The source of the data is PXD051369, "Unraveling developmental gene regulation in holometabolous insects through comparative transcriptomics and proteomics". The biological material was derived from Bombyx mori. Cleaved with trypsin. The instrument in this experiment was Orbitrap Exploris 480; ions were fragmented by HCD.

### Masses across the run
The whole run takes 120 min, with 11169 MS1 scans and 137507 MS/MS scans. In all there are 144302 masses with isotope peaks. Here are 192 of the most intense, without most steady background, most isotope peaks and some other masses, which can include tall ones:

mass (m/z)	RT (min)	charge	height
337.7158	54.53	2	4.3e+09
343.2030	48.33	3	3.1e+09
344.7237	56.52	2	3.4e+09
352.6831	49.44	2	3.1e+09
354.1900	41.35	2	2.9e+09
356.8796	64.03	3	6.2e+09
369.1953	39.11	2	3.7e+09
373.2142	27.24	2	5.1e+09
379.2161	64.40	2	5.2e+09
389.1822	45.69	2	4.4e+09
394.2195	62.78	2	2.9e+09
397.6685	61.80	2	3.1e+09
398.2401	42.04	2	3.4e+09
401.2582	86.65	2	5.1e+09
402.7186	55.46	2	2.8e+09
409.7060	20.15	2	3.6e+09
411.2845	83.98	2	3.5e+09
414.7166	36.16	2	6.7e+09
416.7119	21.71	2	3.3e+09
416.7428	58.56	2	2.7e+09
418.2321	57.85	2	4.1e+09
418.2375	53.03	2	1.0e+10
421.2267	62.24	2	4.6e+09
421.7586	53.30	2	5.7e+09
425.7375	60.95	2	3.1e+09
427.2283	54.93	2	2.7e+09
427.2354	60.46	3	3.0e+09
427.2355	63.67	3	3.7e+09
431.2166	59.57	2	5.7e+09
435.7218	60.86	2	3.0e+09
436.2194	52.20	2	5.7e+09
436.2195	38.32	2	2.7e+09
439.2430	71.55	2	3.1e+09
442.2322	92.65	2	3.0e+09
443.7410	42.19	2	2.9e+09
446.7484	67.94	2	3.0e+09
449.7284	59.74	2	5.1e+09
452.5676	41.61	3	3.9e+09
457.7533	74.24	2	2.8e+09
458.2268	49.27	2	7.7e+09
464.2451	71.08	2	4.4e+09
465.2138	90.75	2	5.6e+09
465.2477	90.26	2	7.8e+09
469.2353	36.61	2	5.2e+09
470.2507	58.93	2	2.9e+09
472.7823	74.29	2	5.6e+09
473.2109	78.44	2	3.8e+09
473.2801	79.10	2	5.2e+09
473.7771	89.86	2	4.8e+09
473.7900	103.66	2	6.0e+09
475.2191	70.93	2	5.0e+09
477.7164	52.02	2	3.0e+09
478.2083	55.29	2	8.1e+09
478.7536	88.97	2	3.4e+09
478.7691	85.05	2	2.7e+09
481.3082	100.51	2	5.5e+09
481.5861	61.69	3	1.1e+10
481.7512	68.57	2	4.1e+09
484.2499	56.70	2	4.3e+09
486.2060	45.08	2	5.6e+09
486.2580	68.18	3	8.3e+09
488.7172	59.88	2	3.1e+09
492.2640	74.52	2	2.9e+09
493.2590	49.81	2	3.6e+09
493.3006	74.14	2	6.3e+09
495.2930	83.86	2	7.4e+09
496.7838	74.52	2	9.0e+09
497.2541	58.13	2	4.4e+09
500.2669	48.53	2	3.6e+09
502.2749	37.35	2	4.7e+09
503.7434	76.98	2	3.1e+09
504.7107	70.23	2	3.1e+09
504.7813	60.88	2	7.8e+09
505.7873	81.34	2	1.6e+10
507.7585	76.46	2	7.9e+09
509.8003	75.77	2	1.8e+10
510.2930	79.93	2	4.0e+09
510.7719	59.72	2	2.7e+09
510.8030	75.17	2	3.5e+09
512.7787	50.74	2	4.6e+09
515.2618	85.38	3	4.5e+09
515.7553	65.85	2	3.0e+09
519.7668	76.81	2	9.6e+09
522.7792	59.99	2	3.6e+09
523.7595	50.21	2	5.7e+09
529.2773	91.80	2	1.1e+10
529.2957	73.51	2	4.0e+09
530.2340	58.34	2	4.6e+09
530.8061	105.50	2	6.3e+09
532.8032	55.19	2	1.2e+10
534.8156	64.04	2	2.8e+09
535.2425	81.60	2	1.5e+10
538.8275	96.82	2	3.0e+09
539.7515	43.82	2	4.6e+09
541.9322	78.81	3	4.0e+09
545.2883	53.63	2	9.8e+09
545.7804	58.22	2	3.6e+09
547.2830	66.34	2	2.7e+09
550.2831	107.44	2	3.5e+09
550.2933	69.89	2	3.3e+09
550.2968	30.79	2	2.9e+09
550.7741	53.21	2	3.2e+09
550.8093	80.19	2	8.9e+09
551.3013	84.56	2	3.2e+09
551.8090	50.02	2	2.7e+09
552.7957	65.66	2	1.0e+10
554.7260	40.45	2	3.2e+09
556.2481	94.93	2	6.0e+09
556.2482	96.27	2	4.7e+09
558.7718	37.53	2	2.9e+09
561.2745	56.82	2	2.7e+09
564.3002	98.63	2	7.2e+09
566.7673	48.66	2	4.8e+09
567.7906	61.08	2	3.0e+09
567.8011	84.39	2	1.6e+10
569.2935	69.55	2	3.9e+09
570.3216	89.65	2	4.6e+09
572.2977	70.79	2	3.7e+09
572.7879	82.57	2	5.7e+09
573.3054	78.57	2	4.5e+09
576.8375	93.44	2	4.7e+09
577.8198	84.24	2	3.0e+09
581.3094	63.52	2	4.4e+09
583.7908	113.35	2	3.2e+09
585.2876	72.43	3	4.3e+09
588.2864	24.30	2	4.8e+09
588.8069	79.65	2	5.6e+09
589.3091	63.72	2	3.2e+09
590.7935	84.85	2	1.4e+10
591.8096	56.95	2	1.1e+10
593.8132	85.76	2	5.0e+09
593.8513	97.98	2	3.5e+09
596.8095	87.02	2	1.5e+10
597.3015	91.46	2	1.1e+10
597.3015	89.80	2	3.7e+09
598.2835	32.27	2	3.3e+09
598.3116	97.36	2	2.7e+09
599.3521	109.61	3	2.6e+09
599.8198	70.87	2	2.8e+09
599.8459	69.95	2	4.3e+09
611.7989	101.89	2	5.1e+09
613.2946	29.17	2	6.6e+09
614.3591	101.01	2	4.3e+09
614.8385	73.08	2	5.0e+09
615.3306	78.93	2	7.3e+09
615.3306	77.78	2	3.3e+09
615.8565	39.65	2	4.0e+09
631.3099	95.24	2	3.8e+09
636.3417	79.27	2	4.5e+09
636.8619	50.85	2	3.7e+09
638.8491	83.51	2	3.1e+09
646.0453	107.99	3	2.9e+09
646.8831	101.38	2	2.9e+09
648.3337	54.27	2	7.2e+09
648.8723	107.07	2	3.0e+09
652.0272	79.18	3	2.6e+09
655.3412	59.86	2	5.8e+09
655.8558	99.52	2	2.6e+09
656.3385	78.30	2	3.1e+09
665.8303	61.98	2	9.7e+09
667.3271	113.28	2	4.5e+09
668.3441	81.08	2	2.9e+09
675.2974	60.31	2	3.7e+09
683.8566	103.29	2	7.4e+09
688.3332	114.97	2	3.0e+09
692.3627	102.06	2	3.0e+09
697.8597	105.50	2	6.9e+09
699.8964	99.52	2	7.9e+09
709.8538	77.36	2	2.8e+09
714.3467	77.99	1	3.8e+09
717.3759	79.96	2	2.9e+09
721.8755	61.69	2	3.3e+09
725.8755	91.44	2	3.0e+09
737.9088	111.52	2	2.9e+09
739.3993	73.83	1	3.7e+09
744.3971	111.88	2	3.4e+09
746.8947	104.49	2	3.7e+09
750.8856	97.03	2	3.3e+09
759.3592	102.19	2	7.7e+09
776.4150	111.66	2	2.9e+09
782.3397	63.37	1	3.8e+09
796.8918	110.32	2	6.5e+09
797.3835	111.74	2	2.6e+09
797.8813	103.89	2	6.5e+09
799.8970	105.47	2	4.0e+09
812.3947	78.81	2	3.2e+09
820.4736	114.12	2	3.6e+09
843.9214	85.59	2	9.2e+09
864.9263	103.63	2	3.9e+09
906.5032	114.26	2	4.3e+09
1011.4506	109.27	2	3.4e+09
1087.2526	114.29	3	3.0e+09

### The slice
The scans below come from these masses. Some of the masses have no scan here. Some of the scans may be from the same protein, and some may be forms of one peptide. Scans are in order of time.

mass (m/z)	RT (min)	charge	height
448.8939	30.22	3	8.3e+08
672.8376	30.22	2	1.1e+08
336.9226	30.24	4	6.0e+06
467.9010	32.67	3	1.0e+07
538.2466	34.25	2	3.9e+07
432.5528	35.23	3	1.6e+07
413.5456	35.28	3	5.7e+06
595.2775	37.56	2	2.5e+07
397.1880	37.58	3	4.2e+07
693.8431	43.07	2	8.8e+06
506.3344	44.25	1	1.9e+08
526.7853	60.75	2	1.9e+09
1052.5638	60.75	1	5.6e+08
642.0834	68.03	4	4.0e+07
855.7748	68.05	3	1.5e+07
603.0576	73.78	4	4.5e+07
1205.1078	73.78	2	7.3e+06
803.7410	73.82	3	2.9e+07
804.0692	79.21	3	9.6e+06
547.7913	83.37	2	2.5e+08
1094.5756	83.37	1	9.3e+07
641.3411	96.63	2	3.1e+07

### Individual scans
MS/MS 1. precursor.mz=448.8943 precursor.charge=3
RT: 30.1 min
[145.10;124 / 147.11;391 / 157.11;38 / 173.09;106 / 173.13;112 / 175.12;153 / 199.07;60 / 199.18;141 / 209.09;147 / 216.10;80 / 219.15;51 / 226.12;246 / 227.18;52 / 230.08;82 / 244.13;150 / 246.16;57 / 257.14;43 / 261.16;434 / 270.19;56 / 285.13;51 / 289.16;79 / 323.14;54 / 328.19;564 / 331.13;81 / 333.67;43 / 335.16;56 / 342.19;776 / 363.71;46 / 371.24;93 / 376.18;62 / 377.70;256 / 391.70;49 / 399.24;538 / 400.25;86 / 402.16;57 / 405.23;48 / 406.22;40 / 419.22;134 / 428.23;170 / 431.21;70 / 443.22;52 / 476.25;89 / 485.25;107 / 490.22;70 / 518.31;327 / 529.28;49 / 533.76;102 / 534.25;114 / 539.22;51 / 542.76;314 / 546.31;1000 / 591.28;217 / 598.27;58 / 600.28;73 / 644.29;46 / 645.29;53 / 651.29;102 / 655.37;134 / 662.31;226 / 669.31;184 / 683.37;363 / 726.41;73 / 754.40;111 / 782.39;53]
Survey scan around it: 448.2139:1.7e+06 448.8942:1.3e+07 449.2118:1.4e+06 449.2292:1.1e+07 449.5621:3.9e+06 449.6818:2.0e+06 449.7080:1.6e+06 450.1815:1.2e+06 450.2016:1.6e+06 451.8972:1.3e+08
Explained peaks: y1 +K at 147.11, y2 +N at 261.16, y3 +D at 376.18, y4 +N at 490.22, y5 +T at 591.28, y6 +A at 662.31, b2 +RL at 270.19, b3 +E at 399.24, b4 +F at 546.31, b5 +H at 683.37, b5^2 at 342.19, b6 +A at 754.40, b6^2 at 377.70, b7^2 +T at 428.23, b8^2 +N at 485.25, b9^2 +D at 542.76, y2-NH3 at 244.13, y6-NH3 at 645.29, b4-NH3 at 529.28, b5-NH3^2 at 333.67, b7-H2O^2 at 419.22, b8-H2O^2 at 476.25, b9-H2O^2 at 533.76, b9-NH3^2 at 534.25, a3 at 371.24, a4 at 518.31, a5 at 655.37, a6 at 726.41, prec-NH3^3 at 443.22, internal AT-CO at 145.10, internal AT at 173.09, internal TN at 216.10, internal ND at 230.08, internal TND at 331.13, internal ATND at 402.16
Peptide matches: {"RLEFHATNDNK": "99%"}
From: Apolipophorins (A0A8R2AHC4)

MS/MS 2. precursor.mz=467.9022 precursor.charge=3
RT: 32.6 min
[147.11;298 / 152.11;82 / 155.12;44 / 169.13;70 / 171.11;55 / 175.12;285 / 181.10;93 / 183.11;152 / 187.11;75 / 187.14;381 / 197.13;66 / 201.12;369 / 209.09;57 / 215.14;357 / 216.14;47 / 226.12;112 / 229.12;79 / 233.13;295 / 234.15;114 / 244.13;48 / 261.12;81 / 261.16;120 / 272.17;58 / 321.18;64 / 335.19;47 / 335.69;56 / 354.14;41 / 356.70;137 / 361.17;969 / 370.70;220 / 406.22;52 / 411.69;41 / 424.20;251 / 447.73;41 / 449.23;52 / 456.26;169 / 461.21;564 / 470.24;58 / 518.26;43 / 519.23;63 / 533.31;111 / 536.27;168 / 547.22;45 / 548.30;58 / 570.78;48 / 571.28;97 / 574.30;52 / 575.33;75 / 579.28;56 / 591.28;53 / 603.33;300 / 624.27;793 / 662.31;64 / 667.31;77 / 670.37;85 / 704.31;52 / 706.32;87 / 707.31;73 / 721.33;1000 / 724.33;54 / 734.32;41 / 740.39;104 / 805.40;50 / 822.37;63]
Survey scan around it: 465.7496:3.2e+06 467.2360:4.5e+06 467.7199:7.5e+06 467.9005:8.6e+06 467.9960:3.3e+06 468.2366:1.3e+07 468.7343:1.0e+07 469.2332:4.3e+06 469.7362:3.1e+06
Explained peaks: y1 +K at 147.11, y2 +N at 261.16, y5 +TND at 591.28, y6 +A at 662.31, b3 +RLE[Carbamidomethyl] at 456.26, b4 +F at 603.33, b5 +H at 740.39, b5^2 at 370.70, b6^2 +A at 406.22, b9^2 +TND at 571.28, y2-NH3 at 244.13, b7-H2O^2 at 447.73, a4 at 575.33
Peptide matches: {"RLE[Carbamidomethyl]FHATNDNK": "40%", "[Carbamidomethyl]-RLEFHATNDNK": "20%", "anything else": "40%"}
The peaks do not settle the modification site.
From: Apolipophorins (A0A8R2AHC4), if the peptide is right

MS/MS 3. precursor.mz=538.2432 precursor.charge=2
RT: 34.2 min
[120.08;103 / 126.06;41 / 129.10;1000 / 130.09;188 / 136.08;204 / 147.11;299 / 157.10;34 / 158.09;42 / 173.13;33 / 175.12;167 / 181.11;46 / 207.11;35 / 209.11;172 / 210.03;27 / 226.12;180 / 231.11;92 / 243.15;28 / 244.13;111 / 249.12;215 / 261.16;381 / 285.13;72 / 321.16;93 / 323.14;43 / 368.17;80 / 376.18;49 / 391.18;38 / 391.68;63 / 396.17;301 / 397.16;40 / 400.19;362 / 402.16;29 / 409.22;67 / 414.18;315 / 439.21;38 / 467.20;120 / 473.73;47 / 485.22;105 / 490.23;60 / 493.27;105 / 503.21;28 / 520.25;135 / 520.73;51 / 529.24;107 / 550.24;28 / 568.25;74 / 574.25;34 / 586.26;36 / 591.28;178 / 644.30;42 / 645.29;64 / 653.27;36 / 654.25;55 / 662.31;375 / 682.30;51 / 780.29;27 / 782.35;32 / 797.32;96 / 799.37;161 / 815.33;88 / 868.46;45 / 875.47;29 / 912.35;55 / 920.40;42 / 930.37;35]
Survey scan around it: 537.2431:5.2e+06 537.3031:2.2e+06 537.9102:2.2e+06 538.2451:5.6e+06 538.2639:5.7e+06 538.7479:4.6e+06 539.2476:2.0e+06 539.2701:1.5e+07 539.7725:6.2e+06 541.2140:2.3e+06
Against scan 1, the neutral mass is about 269.19 Da lighter. Recurring here: that scan's y1, y2, y3, y4, y5 and y6. Moved by the same mass: scan 1's b5 to 414.18 (b3 here), b6 to 485.22 (b4 here).
Explained peaks: y1 +K at 147.11, y2 +N at 261.16, y3 +D at 376.18, y4 +N at 490.23, y5 +T at 591.28, y6 +A at 662.31, y7 +H at 799.37, y7^2 at 400.19, y8^2 +F at 473.73, b3 +EFH at 414.18, b4 +A at 485.22, b5 +T at 586.26, b7 +ND at 815.33, y1-H2O at 129.10, y1-NH3 at 130.09, y2-H2O at 243.15, y2-NH3 at 244.13, y5-NH3 at 574.25, y6-H2O at 644.30, y6-NH3 at 645.29, y7-NH3 at 782.35, y7-H2O^2 at 391.18, y7-NH3^2 at 391.68, b3-H2O at 396.17, b4-H2O at 467.20, b5-H2O at 568.25, b6-H2O at 682.30, b7-H2O at 797.32, b8-NH3 at 912.35, a2 at 249.12, prec-H2O^2 at 529.24, internal HA-CO at 181.11, internal HA at 209.11, internal FH at 285.13, internal ATND at 402.16, imm(F) at 120.08
Peptide matches: {"EFHATNDNK": "99%"}
From: Apolipophorins (A0A8R2AHC4)

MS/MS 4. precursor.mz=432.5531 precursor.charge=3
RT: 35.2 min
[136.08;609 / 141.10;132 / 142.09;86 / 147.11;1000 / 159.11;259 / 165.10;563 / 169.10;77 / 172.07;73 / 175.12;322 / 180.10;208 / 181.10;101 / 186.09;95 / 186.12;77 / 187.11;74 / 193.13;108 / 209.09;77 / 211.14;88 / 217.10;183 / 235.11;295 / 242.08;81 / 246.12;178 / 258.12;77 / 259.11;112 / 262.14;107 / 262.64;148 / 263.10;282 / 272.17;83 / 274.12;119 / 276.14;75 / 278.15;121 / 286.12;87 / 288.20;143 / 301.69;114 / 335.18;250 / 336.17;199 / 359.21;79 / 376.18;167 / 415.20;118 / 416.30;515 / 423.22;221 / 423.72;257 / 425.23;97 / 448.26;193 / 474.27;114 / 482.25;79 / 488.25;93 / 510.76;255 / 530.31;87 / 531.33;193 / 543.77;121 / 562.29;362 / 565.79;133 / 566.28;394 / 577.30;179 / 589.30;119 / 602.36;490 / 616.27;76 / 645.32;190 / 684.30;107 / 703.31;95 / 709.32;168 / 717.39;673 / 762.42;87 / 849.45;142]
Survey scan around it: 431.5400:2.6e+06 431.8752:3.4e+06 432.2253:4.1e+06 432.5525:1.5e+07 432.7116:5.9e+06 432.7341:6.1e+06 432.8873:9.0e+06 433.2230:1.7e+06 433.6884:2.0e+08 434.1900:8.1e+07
Explained peaks: y1 +K at 147.11, y2 +M at 278.15, y3 +G at 335.18, y4 +L at 448.26, y5 +E at 577.30, y6 +K[Carbamidomethyl] at 762.42, y7 +S at 849.45, y7^2 at 425.23, y8^2 +N at 482.25, y9^2 +G at 510.76, b2 +FQ at 276.14, y10-H2O^2 at 565.79, y10-NH3^2 at 566.28, b2-H2O at 258.12, b2-NH3 at 259.11
Peptide matches: {"FQGNSK[Carbamidomethyl]ELGMK": "75%", "anything else": "25%"}
From: Apolipophorins (A0A8R2AHC4), if the peptide is right

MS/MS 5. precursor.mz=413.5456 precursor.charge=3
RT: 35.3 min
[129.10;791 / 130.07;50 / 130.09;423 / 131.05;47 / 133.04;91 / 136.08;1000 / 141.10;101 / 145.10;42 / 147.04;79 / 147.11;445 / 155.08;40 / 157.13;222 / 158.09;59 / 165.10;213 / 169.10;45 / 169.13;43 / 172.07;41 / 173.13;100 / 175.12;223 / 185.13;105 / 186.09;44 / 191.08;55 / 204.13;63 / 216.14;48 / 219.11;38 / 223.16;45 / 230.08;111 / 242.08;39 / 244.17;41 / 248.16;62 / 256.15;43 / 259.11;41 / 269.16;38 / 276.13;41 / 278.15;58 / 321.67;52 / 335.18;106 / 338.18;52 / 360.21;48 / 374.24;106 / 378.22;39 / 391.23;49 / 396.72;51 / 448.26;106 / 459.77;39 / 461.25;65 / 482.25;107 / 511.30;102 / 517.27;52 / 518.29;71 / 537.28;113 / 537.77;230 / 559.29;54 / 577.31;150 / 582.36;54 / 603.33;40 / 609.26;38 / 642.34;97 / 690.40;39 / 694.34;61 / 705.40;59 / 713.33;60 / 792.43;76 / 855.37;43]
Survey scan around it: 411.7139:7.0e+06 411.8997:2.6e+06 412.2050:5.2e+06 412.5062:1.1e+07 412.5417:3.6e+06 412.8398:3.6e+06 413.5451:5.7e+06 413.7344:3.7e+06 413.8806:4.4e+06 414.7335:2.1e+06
Explained peaks: y1 +K at 147.11, y2 +M at 278.15, y3 +G at 335.18, y4 +L at 448.26, y5 +E at 577.31, y6 +K at 705.40, y7 +S at 792.43, y7^2 at 396.72, y9^2 +GN at 482.25, b2 +FQ at 276.13, y1-H2O at 129.10, y1-NH3 at 130.09, y5-H2O at 559.29, y10-H2O^2 at 537.28, y10-NH3^2 at 537.77, b2-NH3 at 259.11
Peptide matches: {"FQGNSKELGMK": "99%"}
From: Apolipophorins (A0A8R2AHC4)

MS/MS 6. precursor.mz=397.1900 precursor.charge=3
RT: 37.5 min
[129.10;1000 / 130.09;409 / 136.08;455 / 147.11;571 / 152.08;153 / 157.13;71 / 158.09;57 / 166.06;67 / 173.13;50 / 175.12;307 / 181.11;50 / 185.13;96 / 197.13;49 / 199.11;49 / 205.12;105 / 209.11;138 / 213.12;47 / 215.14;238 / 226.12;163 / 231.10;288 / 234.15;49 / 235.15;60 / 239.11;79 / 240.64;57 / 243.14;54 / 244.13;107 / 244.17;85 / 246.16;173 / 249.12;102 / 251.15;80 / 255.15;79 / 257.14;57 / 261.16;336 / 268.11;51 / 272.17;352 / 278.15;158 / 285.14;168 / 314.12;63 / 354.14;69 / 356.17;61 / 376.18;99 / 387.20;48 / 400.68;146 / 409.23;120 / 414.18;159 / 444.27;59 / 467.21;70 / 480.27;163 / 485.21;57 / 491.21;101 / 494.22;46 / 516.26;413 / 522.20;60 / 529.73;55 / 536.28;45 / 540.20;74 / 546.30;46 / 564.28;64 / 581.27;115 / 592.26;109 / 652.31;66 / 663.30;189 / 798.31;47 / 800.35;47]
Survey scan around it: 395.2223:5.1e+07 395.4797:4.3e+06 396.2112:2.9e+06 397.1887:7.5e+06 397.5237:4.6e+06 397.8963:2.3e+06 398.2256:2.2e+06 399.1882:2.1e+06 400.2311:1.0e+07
Compared with scan 3, the neutral mass is about 114.08 Da heavier. The peaks in common include scan 3's y1, y2 and y3.
Explained peaks: y1 +K at 147.11, y2 +N at 261.16, y3 +D at 376.18, y4 +N[Deamidated] at 491.21, y5 +T at 592.26, y6 +A at 663.30, y7^2 +H at 400.68, b2 +LE at 243.14, y1-H2O at 129.10, y1-NH3 at 130.09, y2-NH3 at 244.13, y9-H2O^2 at 529.73, a2 at 215.14, internal FHA at 356.17, internal EFH at 414.18, internal EFHA at 485.21
Peptide matches: {"LEFHATN[Deamidated]DNK": "98%"}
From: Apolipophorins (A0A8R2AHC4)

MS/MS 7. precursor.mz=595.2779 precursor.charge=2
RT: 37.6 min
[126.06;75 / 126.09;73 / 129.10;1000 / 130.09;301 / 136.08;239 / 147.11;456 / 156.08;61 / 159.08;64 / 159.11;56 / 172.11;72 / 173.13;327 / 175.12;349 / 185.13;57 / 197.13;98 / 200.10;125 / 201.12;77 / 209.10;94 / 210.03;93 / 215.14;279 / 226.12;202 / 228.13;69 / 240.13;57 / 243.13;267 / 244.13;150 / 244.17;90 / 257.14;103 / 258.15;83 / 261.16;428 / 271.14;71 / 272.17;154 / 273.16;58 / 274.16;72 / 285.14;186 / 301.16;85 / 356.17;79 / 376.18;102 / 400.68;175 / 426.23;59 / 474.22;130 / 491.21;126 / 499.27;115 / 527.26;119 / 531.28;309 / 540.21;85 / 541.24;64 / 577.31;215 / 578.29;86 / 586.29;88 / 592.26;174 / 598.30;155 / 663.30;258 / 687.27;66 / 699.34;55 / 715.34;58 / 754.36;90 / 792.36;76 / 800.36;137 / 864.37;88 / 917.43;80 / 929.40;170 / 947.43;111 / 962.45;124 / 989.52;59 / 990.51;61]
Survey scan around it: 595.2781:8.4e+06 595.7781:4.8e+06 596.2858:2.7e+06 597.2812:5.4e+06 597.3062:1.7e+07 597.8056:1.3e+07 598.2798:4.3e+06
The same neutral mass as scan 6, at another charge and at about the same time. The peaks in common include scan 6's b2, y1, y2, y3, y4, y5, y6 and y7^2.
Explained peaks: y1 +K at 147.11, y2 +N at 261.16, y3 +D at 376.18, y4 +N[Deamidated] at 491.21, y5 +T at 592.26, y6 +A at 663.30, y7 +H at 800.36, y7^2 at 400.68, y8 +F at 947.43, y8^2 at 474.22, b2 +LE at 243.13, b4 +FH at 527.26, b5 +A at 598.30, b8 +TN[Deamidated]D at 929.40, y1-H2O at 129.10, y1-NH3 at 130.09, y2-NH3 at 244.13, a2 at 215.14, a4 at 499.27, internal FHA at 356.17
Peptide matches: {"LEFHATN[Deamidated]DNK": "98%"}
From: Apolipophorins (A0A8R2AHC4)

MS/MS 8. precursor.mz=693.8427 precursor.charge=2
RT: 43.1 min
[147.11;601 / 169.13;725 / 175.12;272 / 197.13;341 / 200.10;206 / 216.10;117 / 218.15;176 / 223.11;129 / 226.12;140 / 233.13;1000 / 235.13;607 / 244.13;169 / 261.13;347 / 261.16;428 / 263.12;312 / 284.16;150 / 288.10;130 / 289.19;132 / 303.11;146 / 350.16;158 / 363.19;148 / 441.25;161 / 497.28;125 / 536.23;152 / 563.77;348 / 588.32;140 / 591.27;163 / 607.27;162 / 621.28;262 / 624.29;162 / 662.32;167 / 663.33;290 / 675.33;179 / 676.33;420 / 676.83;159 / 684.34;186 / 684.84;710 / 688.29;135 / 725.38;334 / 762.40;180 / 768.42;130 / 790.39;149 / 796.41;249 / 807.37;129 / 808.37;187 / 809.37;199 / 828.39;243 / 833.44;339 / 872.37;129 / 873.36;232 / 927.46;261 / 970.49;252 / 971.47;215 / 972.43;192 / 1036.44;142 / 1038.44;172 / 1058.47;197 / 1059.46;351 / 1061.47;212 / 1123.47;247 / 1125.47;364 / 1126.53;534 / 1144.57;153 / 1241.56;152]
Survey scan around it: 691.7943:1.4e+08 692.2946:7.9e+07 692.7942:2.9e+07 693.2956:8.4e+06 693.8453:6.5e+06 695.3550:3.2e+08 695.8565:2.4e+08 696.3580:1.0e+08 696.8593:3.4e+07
Compared with scan 1, this peptide measures about 42.01 Da heavier. Recurring here: scan 1's y1, y2, y5 and y6. Shifted by that mass, divided by the ion's charge: that scan's b3 to 441.25, b4 to 588.32, b5 to 725.38, b5^2 to 363.19, b6 to 796.41.
Explained peaks: y1 +K at 147.11, y2 +N at 261.16, y5 +TND at 591.27, y6 +A at 662.32, b3 +[Acetyl]-RLE at 441.25, b4 +F at 588.32, b5 +H at 725.38, b5^2 at 363.19, b6 +A at 796.41, b9 +TND at 1126.53, b9^2 at 563.77, y2-NH3 at 244.13, a6 at 768.42, prec-H2O^2 at 684.84
Peptide matches: {"[Acetyl]-RLEFHATNDNK": "60%", "anything else": "40%"}
From: Apolipophorins (A0A8R2AHC4), if the peptide is right

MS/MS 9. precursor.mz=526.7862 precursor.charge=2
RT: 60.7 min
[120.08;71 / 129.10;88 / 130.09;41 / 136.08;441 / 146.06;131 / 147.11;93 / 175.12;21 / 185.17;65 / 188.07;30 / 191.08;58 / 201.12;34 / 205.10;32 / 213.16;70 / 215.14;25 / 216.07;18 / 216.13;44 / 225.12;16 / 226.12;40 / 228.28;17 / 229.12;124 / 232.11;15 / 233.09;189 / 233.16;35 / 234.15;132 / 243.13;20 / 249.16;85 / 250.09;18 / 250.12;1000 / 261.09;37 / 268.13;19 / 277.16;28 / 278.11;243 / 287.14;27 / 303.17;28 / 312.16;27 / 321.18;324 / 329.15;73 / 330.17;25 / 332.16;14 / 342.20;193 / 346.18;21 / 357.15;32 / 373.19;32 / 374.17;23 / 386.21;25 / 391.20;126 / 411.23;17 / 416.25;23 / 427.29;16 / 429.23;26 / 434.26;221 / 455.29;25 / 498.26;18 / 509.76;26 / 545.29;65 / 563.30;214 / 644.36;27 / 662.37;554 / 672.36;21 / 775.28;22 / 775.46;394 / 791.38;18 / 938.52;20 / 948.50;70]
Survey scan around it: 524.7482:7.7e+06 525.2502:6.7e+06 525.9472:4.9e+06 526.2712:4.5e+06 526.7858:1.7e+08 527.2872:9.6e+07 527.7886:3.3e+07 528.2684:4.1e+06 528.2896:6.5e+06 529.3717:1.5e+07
Explained peaks: y1 +K at 147.11, y2 +S at 234.15, y3 +S at 321.18, y4 +I at 434.26, y5 +E at 563.30, y6 +V at 662.37, y7 +I at 775.46, y8 +Y at 938.52, b2 +NY at 278.11, b3 +I at 391.20, y1-H2O at 129.10, y1-NH3 at 130.09, y2-H2O at 216.13, y3-H2O at 303.17, y4-H2O at 416.25, y5-H2O at 545.29, y6-H2O at 644.36, b2-NH3 at 261.09, b3-H2O at 373.19, b3-NH3 at 374.17, a2 at 250.12, internal IV-CO at 185.17, internal IS at 201.12, internal IV at 213.16, internal EI-CO at 215.14, internal EI-H2O at 225.12, internal VE at 229.12, internal EI at 243.13, internal YI-CO at 249.16, internal YI at 277.16, internal EIS-H2O at 312.16, internal EIS at 330.17, internal IVE at 342.20, internal VEIS at 429.23, internal IVEI at 455.29, imm(Y) at 136.08
Peptide matches: {"NYIVEISSK": "99%"}
From: Apolipophorins (A0A8R2AHC4)

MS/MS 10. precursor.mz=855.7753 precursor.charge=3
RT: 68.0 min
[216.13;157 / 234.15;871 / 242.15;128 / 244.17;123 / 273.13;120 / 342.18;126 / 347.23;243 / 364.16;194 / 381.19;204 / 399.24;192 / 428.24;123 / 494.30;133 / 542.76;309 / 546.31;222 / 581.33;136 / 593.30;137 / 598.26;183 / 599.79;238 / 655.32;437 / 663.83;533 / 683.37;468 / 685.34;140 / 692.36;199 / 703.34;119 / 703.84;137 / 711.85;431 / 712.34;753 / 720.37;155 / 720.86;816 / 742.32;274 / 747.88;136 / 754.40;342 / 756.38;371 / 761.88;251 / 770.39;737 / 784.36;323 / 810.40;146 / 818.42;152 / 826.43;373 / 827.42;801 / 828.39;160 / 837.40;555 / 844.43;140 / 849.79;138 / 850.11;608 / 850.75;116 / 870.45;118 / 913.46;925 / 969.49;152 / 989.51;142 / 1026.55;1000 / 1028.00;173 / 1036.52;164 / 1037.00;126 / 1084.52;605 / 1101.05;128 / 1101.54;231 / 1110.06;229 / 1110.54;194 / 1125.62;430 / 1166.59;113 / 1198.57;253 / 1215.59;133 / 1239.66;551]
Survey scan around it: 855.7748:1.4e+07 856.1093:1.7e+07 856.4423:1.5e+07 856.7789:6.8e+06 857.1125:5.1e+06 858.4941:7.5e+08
Relative to scan 1, this peptide measures about 1220.64 Da heavier. The peaks in common include scan 1's b3, b4, b5, b5^2, b6 and b9^2.
Explained peaks: y2 +SK at 234.15, y3 +I at 347.23, y4 +F at 494.30, y5 +S at 581.33, y8 +GST at 826.43, y9 +S at 913.46, y10 +L at 1026.55, y11 +V at 1125.62, y12 +N at 1239.66, b3 +RLE at 399.24, b4 +F at 546.31, b5 +H at 683.37, b5^2 at 342.18, b6 +A at 754.40, b8 +TN at 969.49, b9 +D at 1084.52, b9^2 at 542.76, b10 +N at 1198.57, b10^2 at 599.79, b11^2 +K at 663.83, b12^2 +N at 720.86, b13^2 +V at 770.39, b15^2 +LS at 870.45, b19^2 at 1036.52, b20^2 +F at 1110.06, b21^2 +I at 1166.59, y2-H2O at 216.13, b11-NH3^2 at 655.32, b12-H2O^2 at 711.85, b12-NH3^2 at 712.34, b13-NH3^2 at 761.88, b14-NH3^2 at 818.42, b19-NH3^2 at 1028.00, b20-H2O^2 at 1101.05, b20-NH3^2 at 1101.54, prec-NH3^3 at 850.11
Peptide matches: {"RLEFHATNDNKNVLSGSTSFISK": "99%"}
From: Apolipophorins (A0A8R2AHC4)

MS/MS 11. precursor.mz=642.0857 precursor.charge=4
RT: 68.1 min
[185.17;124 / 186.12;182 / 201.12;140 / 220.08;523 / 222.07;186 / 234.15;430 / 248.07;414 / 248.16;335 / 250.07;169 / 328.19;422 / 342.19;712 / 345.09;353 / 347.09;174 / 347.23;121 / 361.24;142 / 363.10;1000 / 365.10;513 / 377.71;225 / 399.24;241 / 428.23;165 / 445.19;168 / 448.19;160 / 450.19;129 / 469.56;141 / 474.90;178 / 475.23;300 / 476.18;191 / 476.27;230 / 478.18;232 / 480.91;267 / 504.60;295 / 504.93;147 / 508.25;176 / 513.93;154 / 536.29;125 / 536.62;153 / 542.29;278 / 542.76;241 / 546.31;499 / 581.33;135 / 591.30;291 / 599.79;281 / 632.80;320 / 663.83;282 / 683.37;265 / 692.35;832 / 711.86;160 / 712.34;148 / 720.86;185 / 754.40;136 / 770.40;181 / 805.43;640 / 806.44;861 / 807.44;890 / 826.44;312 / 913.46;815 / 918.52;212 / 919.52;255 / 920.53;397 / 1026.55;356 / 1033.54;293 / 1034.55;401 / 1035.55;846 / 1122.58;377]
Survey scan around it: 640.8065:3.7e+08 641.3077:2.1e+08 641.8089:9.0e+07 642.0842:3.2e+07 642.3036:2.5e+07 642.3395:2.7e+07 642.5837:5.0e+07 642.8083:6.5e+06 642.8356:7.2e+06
The same neutral mass as scan 10, at another charge and at about the same time. Recurring here: scan 10's b12^2, b13^2, y2, y3, y5, y8, y9 and y10.
Explained peaks: y2 +SK at 234.15, y3 +I at 347.23, y5 +SF at 581.33, y8 +GST at 826.44, y9 +S at 913.46, y10 +L at 1026.55, b3 +RLE at 399.24, b4 +F at 546.31, b5 +H at 683.37, b5^2 at 342.19, b6 +A at 754.40, b6^2 at 377.71, b7^2 +T at 428.23, b9^2 +ND at 542.76, b10^2 +N at 599.79, b11^2 +K at 663.83, b12^2 +N at 720.86, b12^3 at 480.91, b13^2 +V at 770.40, b13^3 at 513.93, b12-H2O^2 at 711.86, b12-NH3^2 at 712.34
Peptide matches: {"RLEFHATNDNKNVLSGSTSFISK": "99%"}
From: Apolipophorins (A0A8R2AHC4)
Apparently also in the isolation window: C[Carbamidomethyl]SDLLTDDITK, charge 2, m/z 640.81; its peaks: b2 at 248.07, y2 at 248.16, y3 at 361.24, b3 at 363.10, b4 at 476.18, y4 at 476.27, y6 at 692.35, y7 at 805.43, y8 at 918.52, y9 at 1033.54

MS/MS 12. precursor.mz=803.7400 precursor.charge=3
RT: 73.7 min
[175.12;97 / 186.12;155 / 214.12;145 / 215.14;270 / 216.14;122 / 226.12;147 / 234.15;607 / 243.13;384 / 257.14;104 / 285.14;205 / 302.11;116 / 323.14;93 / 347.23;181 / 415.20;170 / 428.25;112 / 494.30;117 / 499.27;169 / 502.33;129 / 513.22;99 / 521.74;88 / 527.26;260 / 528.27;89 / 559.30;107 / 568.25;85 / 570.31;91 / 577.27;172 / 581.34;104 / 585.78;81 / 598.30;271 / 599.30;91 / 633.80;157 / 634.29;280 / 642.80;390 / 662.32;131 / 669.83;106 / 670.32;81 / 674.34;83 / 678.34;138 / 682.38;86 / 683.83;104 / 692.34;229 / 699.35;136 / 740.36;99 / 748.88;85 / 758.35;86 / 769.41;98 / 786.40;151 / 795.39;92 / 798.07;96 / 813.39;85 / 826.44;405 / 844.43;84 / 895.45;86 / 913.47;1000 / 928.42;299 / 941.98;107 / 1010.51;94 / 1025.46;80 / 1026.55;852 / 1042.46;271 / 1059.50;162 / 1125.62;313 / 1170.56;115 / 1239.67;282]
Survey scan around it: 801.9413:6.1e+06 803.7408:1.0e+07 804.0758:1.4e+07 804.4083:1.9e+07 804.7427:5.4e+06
Against scan 10, the neutral mass is about 156.11 Da lighter. The peaks in common include that scan's y3, y4, y5, y8, y9, y10, y11 and y12. Moved by the same mass: that scan's b3 to 243.13 (b2 here), b5 to 527.26 (b4 here), b6 to 598.30 (b5 here), b8 to 813.39 (b7 here), b9 to 928.42 (b8 here).
Explained peaks: y2 +SK at 234.15, y3 +I at 347.23, y4 +F at 494.30, y5 +S at 581.34, y6 +T at 682.38, y7 +S at 769.41, y8 +G at 826.44, y9 +S at 913.47, y10 +L at 1026.55, y11 +V at 1125.62, y12 +N at 1239.67, y18^2 at 941.98, y19^2 +H at 1010.51, b2 +LE at 243.13, b4 +FH at 527.26, b5 +A at 598.30, b6 +T at 699.35, b7 +N at 813.39, b8 +D at 928.42, b9 +N at 1042.46, b9^2 at 521.74, b10 +K at 1170.56, b10^2 at 585.78, b11^2 +N at 642.80, b12^2 +V at 692.34, b13^2 +L at 748.88, y2-H2O at 216.14, y9-H2O at 895.45, b9-NH3^2 at 513.22, b10-NH3^2 at 577.27, b11-H2O^2 at 633.80, b11-NH3^2 at 634.29, b12-NH3^2 at 683.83, a2 at 215.14, a4 at 499.27, prec-NH3^3 at 798.07, internal NV-CO at 186.12, internal NV at 214.12, internal FH-CO at 257.14, internal FH at 285.14
Peptide matches: {"LEFHATNDNKNVLSGSTSFISK": "99%"}
From: Apolipophorins (A0A8R2AHC4)

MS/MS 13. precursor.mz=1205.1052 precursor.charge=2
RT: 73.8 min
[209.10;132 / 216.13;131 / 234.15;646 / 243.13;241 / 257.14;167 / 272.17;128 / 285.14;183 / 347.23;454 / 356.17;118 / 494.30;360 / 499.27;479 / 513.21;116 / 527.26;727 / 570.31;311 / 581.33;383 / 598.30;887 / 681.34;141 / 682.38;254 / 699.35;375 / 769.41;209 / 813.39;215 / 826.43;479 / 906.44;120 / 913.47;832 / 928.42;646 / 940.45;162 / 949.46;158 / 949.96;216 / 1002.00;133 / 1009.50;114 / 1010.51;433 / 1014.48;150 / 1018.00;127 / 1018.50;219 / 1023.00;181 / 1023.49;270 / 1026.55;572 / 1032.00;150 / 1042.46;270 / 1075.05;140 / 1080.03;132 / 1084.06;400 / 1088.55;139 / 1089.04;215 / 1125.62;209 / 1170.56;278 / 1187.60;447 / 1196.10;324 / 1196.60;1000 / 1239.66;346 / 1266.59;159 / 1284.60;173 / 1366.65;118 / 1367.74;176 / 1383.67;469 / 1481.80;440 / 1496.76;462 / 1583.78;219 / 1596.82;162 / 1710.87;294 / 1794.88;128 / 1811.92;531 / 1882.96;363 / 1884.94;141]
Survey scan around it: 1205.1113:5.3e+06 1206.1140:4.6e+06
Same neutral mass as scan 12, at another charge and at about the same time. The peaks in common include that scan's y6, y7, y8, y9, y10, y11, y12 and y19^2.
Explained peaks: y2 +SK at 234.15, y3 +I at 347.23, y4 +F at 494.30, y5 +S at 581.33, y6 +T at 682.38, y7 +S at 769.41, y8 +G at 826.43, y9 +S at 913.47, y10 +L at 1026.55, y11 +V at 1125.62, y12 +N at 1239.66, y14 +NK at 1481.80, y15 +D at 1596.82, y16 +N at 1710.87, y17 +T at 1811.92, y18 +A at 1882.96, y19^2 +H at 1010.51, y20^2 +F at 1084.06, b2 +LE at 243.13, b4 +FH at 527.26, b5 +A at 598.30, b6 +T at 699.35, b7 +N at 813.39, b8 +D at 928.42, b9 +N at 1042.46, b10 +K at 1170.56, b11 +N at 1284.60, b12 +V at 1383.67, b13 +L at 1496.76, b14 +S at 1583.78, b19^2 at 1032.00, y2-H2O at 216.13, y17-NH3 at 1794.88, y19-NH3^2 at 1002.00, y20-H2O^2 at 1075.05, b6-H2O at 681.34, b11-H2O at 1266.59, b12-NH3 at 1366.65, b18-H2O^2 at 949.46, b19-H2O^2 at 1023.00, b19-NH3^2 at 1023.49, b20-NH3^2 at 1080.03, a4 at 499.27, a5 at 570.31, prec-H2O^2 at 1196.10, prec-NH3^2 at 1196.60, internal HA at 209.10, internal FH-CO at 257.14, internal FH at 285.14, internal FHA at 356.17, b18-H2O^2+i at 949.96
Peptide matches: {"LEFHATNDNKNVLSGSTSFISK": "99%"}
From: Apolipophorins (A0A8R2AHC4)

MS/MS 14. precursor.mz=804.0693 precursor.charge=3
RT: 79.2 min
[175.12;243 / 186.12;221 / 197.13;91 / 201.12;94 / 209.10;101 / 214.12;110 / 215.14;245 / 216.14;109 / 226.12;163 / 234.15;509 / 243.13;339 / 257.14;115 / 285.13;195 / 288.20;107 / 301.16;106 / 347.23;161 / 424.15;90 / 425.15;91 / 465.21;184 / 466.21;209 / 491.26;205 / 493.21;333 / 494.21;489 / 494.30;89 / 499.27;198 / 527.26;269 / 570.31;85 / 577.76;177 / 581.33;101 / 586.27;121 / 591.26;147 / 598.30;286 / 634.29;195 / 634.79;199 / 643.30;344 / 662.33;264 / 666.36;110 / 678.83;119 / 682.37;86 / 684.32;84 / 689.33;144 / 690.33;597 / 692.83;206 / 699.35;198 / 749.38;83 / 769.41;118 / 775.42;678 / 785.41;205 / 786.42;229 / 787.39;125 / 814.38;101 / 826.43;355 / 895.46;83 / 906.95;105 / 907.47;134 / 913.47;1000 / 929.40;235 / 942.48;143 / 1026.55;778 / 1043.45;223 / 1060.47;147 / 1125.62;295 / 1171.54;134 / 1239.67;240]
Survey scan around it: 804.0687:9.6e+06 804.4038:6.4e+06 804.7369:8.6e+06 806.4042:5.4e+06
Compared with scan 12, the neutral mass is about 0.99 Da heavier. Shared peaks include that scan's y5, y6, y7, y8, y9, y10, y11 and y12. Moved by the same mass, divided by the ion's charge: that scan's b7 to 814.38, b8 to 929.40, b9 to 1043.45, b10 to 1171.54, b10^2 to 586.27.
Explained peaks: y2 +SK at 234.15, y3 +I at 347.23, y4 +F at 494.30, y5 +S at 581.33, y6 +T at 682.37, y7 +S at 769.41, y8 +G at 826.43, y9 +S at 913.47, y10 +L at 1026.55, y11 +V at 1125.62, y12 +N at 1239.67, y17^2 at 906.95, y18^2 +A at 942.48, b2 +LE at 243.13, b4 +FH at 527.26, b5 +A at 598.30, b6 +T at 699.35, b7 +N[Deamidated] at 814.38, b8 +D at 929.40, b8^2 at 465.21, b9 +N at 1043.45, b10 +K at 1171.54, b10^2 at 586.27, b11^2 +N at 643.30, b12^2 +V at 692.83, y2-H2O at 216.14, y9-H2O at 895.46, b10-NH3^2 at 577.76, b11-H2O^2 at 634.29, b11-NH3^2 at 634.79, b12-NH3^2 at 684.32, a2 at 215.14, a4 at 499.27, a5 at 570.31, internal NV-CO at 186.12, internal LS at 201.12, internal HA at 209.10, internal NV at 214.12, internal FH-CO at 257.14, internal FH at 285.13
Peptide matches: {"LEFHATN[Deamidated]DNKNVLSGSTSFISK": "98%"}
From: Apolipophorins (A0A8R2AHC4)

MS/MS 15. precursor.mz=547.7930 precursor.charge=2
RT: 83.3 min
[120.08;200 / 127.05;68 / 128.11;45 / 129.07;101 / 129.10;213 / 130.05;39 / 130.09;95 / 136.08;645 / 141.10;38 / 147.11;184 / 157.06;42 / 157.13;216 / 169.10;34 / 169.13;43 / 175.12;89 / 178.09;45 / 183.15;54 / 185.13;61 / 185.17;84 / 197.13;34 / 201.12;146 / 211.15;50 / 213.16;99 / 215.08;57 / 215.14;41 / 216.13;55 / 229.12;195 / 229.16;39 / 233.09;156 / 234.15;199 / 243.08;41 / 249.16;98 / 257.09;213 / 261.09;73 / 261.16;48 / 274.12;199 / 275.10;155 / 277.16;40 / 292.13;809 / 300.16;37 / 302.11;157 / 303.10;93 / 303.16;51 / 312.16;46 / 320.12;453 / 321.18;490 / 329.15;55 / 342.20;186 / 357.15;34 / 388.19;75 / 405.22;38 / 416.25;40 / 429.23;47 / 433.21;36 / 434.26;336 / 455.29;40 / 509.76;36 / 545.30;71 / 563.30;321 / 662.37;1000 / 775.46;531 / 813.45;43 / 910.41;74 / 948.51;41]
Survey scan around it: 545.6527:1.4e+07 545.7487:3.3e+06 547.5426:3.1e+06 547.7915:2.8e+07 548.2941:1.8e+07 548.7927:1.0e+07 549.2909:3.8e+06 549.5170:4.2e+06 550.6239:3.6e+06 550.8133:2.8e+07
Against scan 9, the neutral mass is about 42.01 Da heavier. Recurring here: that scan's y1, y2, y3, y4, y5, y6 and y7. Moved by the same mass: that scan's b2 to 320.12, b3 to 433.21.
Explained peaks: y1 +K at 147.11, y2 +S at 234.15, y3 +S at 321.18, y4 +I at 434.26, y5 +E at 563.30, y6 +V at 662.37, y7 +I at 775.46, b1 +[Acetyl]-N at 157.06, b2 +Y at 320.12, b3 +I at 433.21, y1-H2O at 129.10, y1-NH3 at 130.09, y2-H2O at 216.13, y3-H2O at 303.16, y4-H2O at 416.25, y5-H2O at 545.30, b2-H2O at 302.11, b2-NH3 at 303.10, a1 at 129.07, a2 at 292.13, a3 at 405.22, internal IV-CO at 185.17, internal IS at 201.12, internal IV at 213.16, internal VE at 229.12, internal YI-CO at 249.16, internal YI at 277.16, internal IVE at 342.20, internal VEIS at 429.23, internal IVEI at 455.29, imm(Y) at 136.08
Peptide matches: {"[Acetyl]-NYIVEISSK": "85%", "anything else": "15%"}
From: Apolipophorins (A0A8R2AHC4)

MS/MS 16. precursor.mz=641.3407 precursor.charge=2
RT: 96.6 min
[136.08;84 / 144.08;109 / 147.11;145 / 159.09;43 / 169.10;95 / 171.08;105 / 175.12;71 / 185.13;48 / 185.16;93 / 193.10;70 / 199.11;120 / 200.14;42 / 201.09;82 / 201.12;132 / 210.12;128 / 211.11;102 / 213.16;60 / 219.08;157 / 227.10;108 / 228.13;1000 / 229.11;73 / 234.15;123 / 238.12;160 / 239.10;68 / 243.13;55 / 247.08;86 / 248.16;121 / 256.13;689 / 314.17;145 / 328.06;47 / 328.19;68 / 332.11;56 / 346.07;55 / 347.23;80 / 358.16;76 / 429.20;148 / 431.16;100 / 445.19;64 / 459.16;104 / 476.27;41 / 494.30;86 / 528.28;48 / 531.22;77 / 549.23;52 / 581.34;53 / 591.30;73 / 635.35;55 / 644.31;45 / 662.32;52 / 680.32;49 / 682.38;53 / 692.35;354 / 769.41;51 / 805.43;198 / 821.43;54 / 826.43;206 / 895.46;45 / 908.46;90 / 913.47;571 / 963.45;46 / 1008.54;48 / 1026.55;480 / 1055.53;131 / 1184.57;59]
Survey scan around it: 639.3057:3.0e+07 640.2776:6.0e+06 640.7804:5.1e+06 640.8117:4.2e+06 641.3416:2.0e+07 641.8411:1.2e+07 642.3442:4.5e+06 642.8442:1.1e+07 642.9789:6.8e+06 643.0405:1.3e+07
Compared with scan 13, this peptide measures about 1127.53 Da lighter. Shared peaks include scan 13's y2, y3, y4, y6, y7, y8, y9 and y10.
Explained peaks: y1 +K at 147.11, y2 +S at 234.15, y3 +I at 347.23, y4 +F at 494.30, y6 +TS at 682.38, y7 +S at 769.41, y8 +G at 826.43, y9 +S at 913.47, y10 +L at 1026.55, b2 +[Acetyl]-NV at 256.13, y9-H2O at 895.46, y10-H2O at 1008.54, b2-H2O at 238.12, b2-NH3 at 239.10, a2 at 228.13, internal VL-CO at 185.16, internal LS at 201.12, internal VL at 213.16
Peptide matches: {"[Acetyl]-NVLSGSTSFISK": "60%", "anything else": "40%"}
From: Apolipophorins (A0A8R2AHC4), if the peptide is right

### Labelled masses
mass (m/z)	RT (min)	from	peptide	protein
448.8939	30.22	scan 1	RLEFHATNDNK	Apolipophorins (A0A8R2AHC4)
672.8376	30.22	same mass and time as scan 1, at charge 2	RLEFHATNDNK	Apolipophorins (A0A8R2AHC4)
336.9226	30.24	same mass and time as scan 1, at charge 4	RLEFHATNDNK	Apolipophorins (A0A8R2AHC4)
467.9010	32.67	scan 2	RLE[Carbamidomethyl]FHATNDNK (only a guess)	Apolipophorins (A0A8R2AHC4), if the peptide is right
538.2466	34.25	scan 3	EFHATNDNK	Apolipophorins (A0A8R2AHC4)
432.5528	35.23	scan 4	FQGNSK[Carbamidomethyl]ELGMK (uncertain)	Apolipophorins (A0A8R2AHC4), if the peptide is right
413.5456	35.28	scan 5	FQGNSKELGMK	Apolipophorins (A0A8R2AHC4)
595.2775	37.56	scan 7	LEFHATN[Deamidated]DNK	Apolipophorins (A0A8R2AHC4)
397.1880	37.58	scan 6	LEFHATN[Deamidated]DNK	Apolipophorins (A0A8R2AHC4)
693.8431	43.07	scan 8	[Acetyl]-RLEFHATNDNK (uncertain)	Apolipophorins (A0A8R2AHC4), if the peptide is right
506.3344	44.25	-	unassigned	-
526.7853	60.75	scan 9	NYIVEISSK	Apolipophorins (A0A8R2AHC4)
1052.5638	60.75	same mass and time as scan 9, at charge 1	NYIVEISSK	Apolipophorins (A0A8R2AHC4)
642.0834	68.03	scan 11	RLEFHATNDNKNVLSGSTSFISK	Apolipophorins (A0A8R2AHC4)
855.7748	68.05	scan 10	RLEFHATNDNKNVLSGSTSFISK	Apolipophorins (A0A8R2AHC4)
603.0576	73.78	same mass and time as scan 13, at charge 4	LEFHATNDNKNVLSGSTSFISK	Apolipophorins (A0A8R2AHC4)
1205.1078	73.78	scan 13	LEFHATNDNKNVLSGSTSFISK	Apolipophorins (A0A8R2AHC4)
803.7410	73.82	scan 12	LEFHATNDNKNVLSGSTSFISK	Apolipophorins (A0A8R2AHC4)
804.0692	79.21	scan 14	LEFHATN[Deamidated]DNKNVLSGSTSFISK	Apolipophorins (A0A8R2AHC4)
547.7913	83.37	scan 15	[Acetyl]-NYIVEISSK	Apolipophorins (A0A8R2AHC4)
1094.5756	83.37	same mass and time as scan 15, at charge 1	[Acetyl]-NYIVEISSK	Apolipophorins (A0A8R2AHC4)
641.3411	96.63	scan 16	[Acetyl]-NVLSGSTSFISK (uncertain)	Apolipophorins (A0A8R2AHC4), if the peptide is right

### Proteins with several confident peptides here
- Scans 1, 3, 5, 6, 7, 9, 10, 11, 12, 13, 14 and 15: 7 peptides of Apolipophorins (A0A8R2AHC4). These scans cover residues 1939-1958 and 1965-1987 of its 3317 residues. Scans 2, 4, 8 and 16 may belong here too.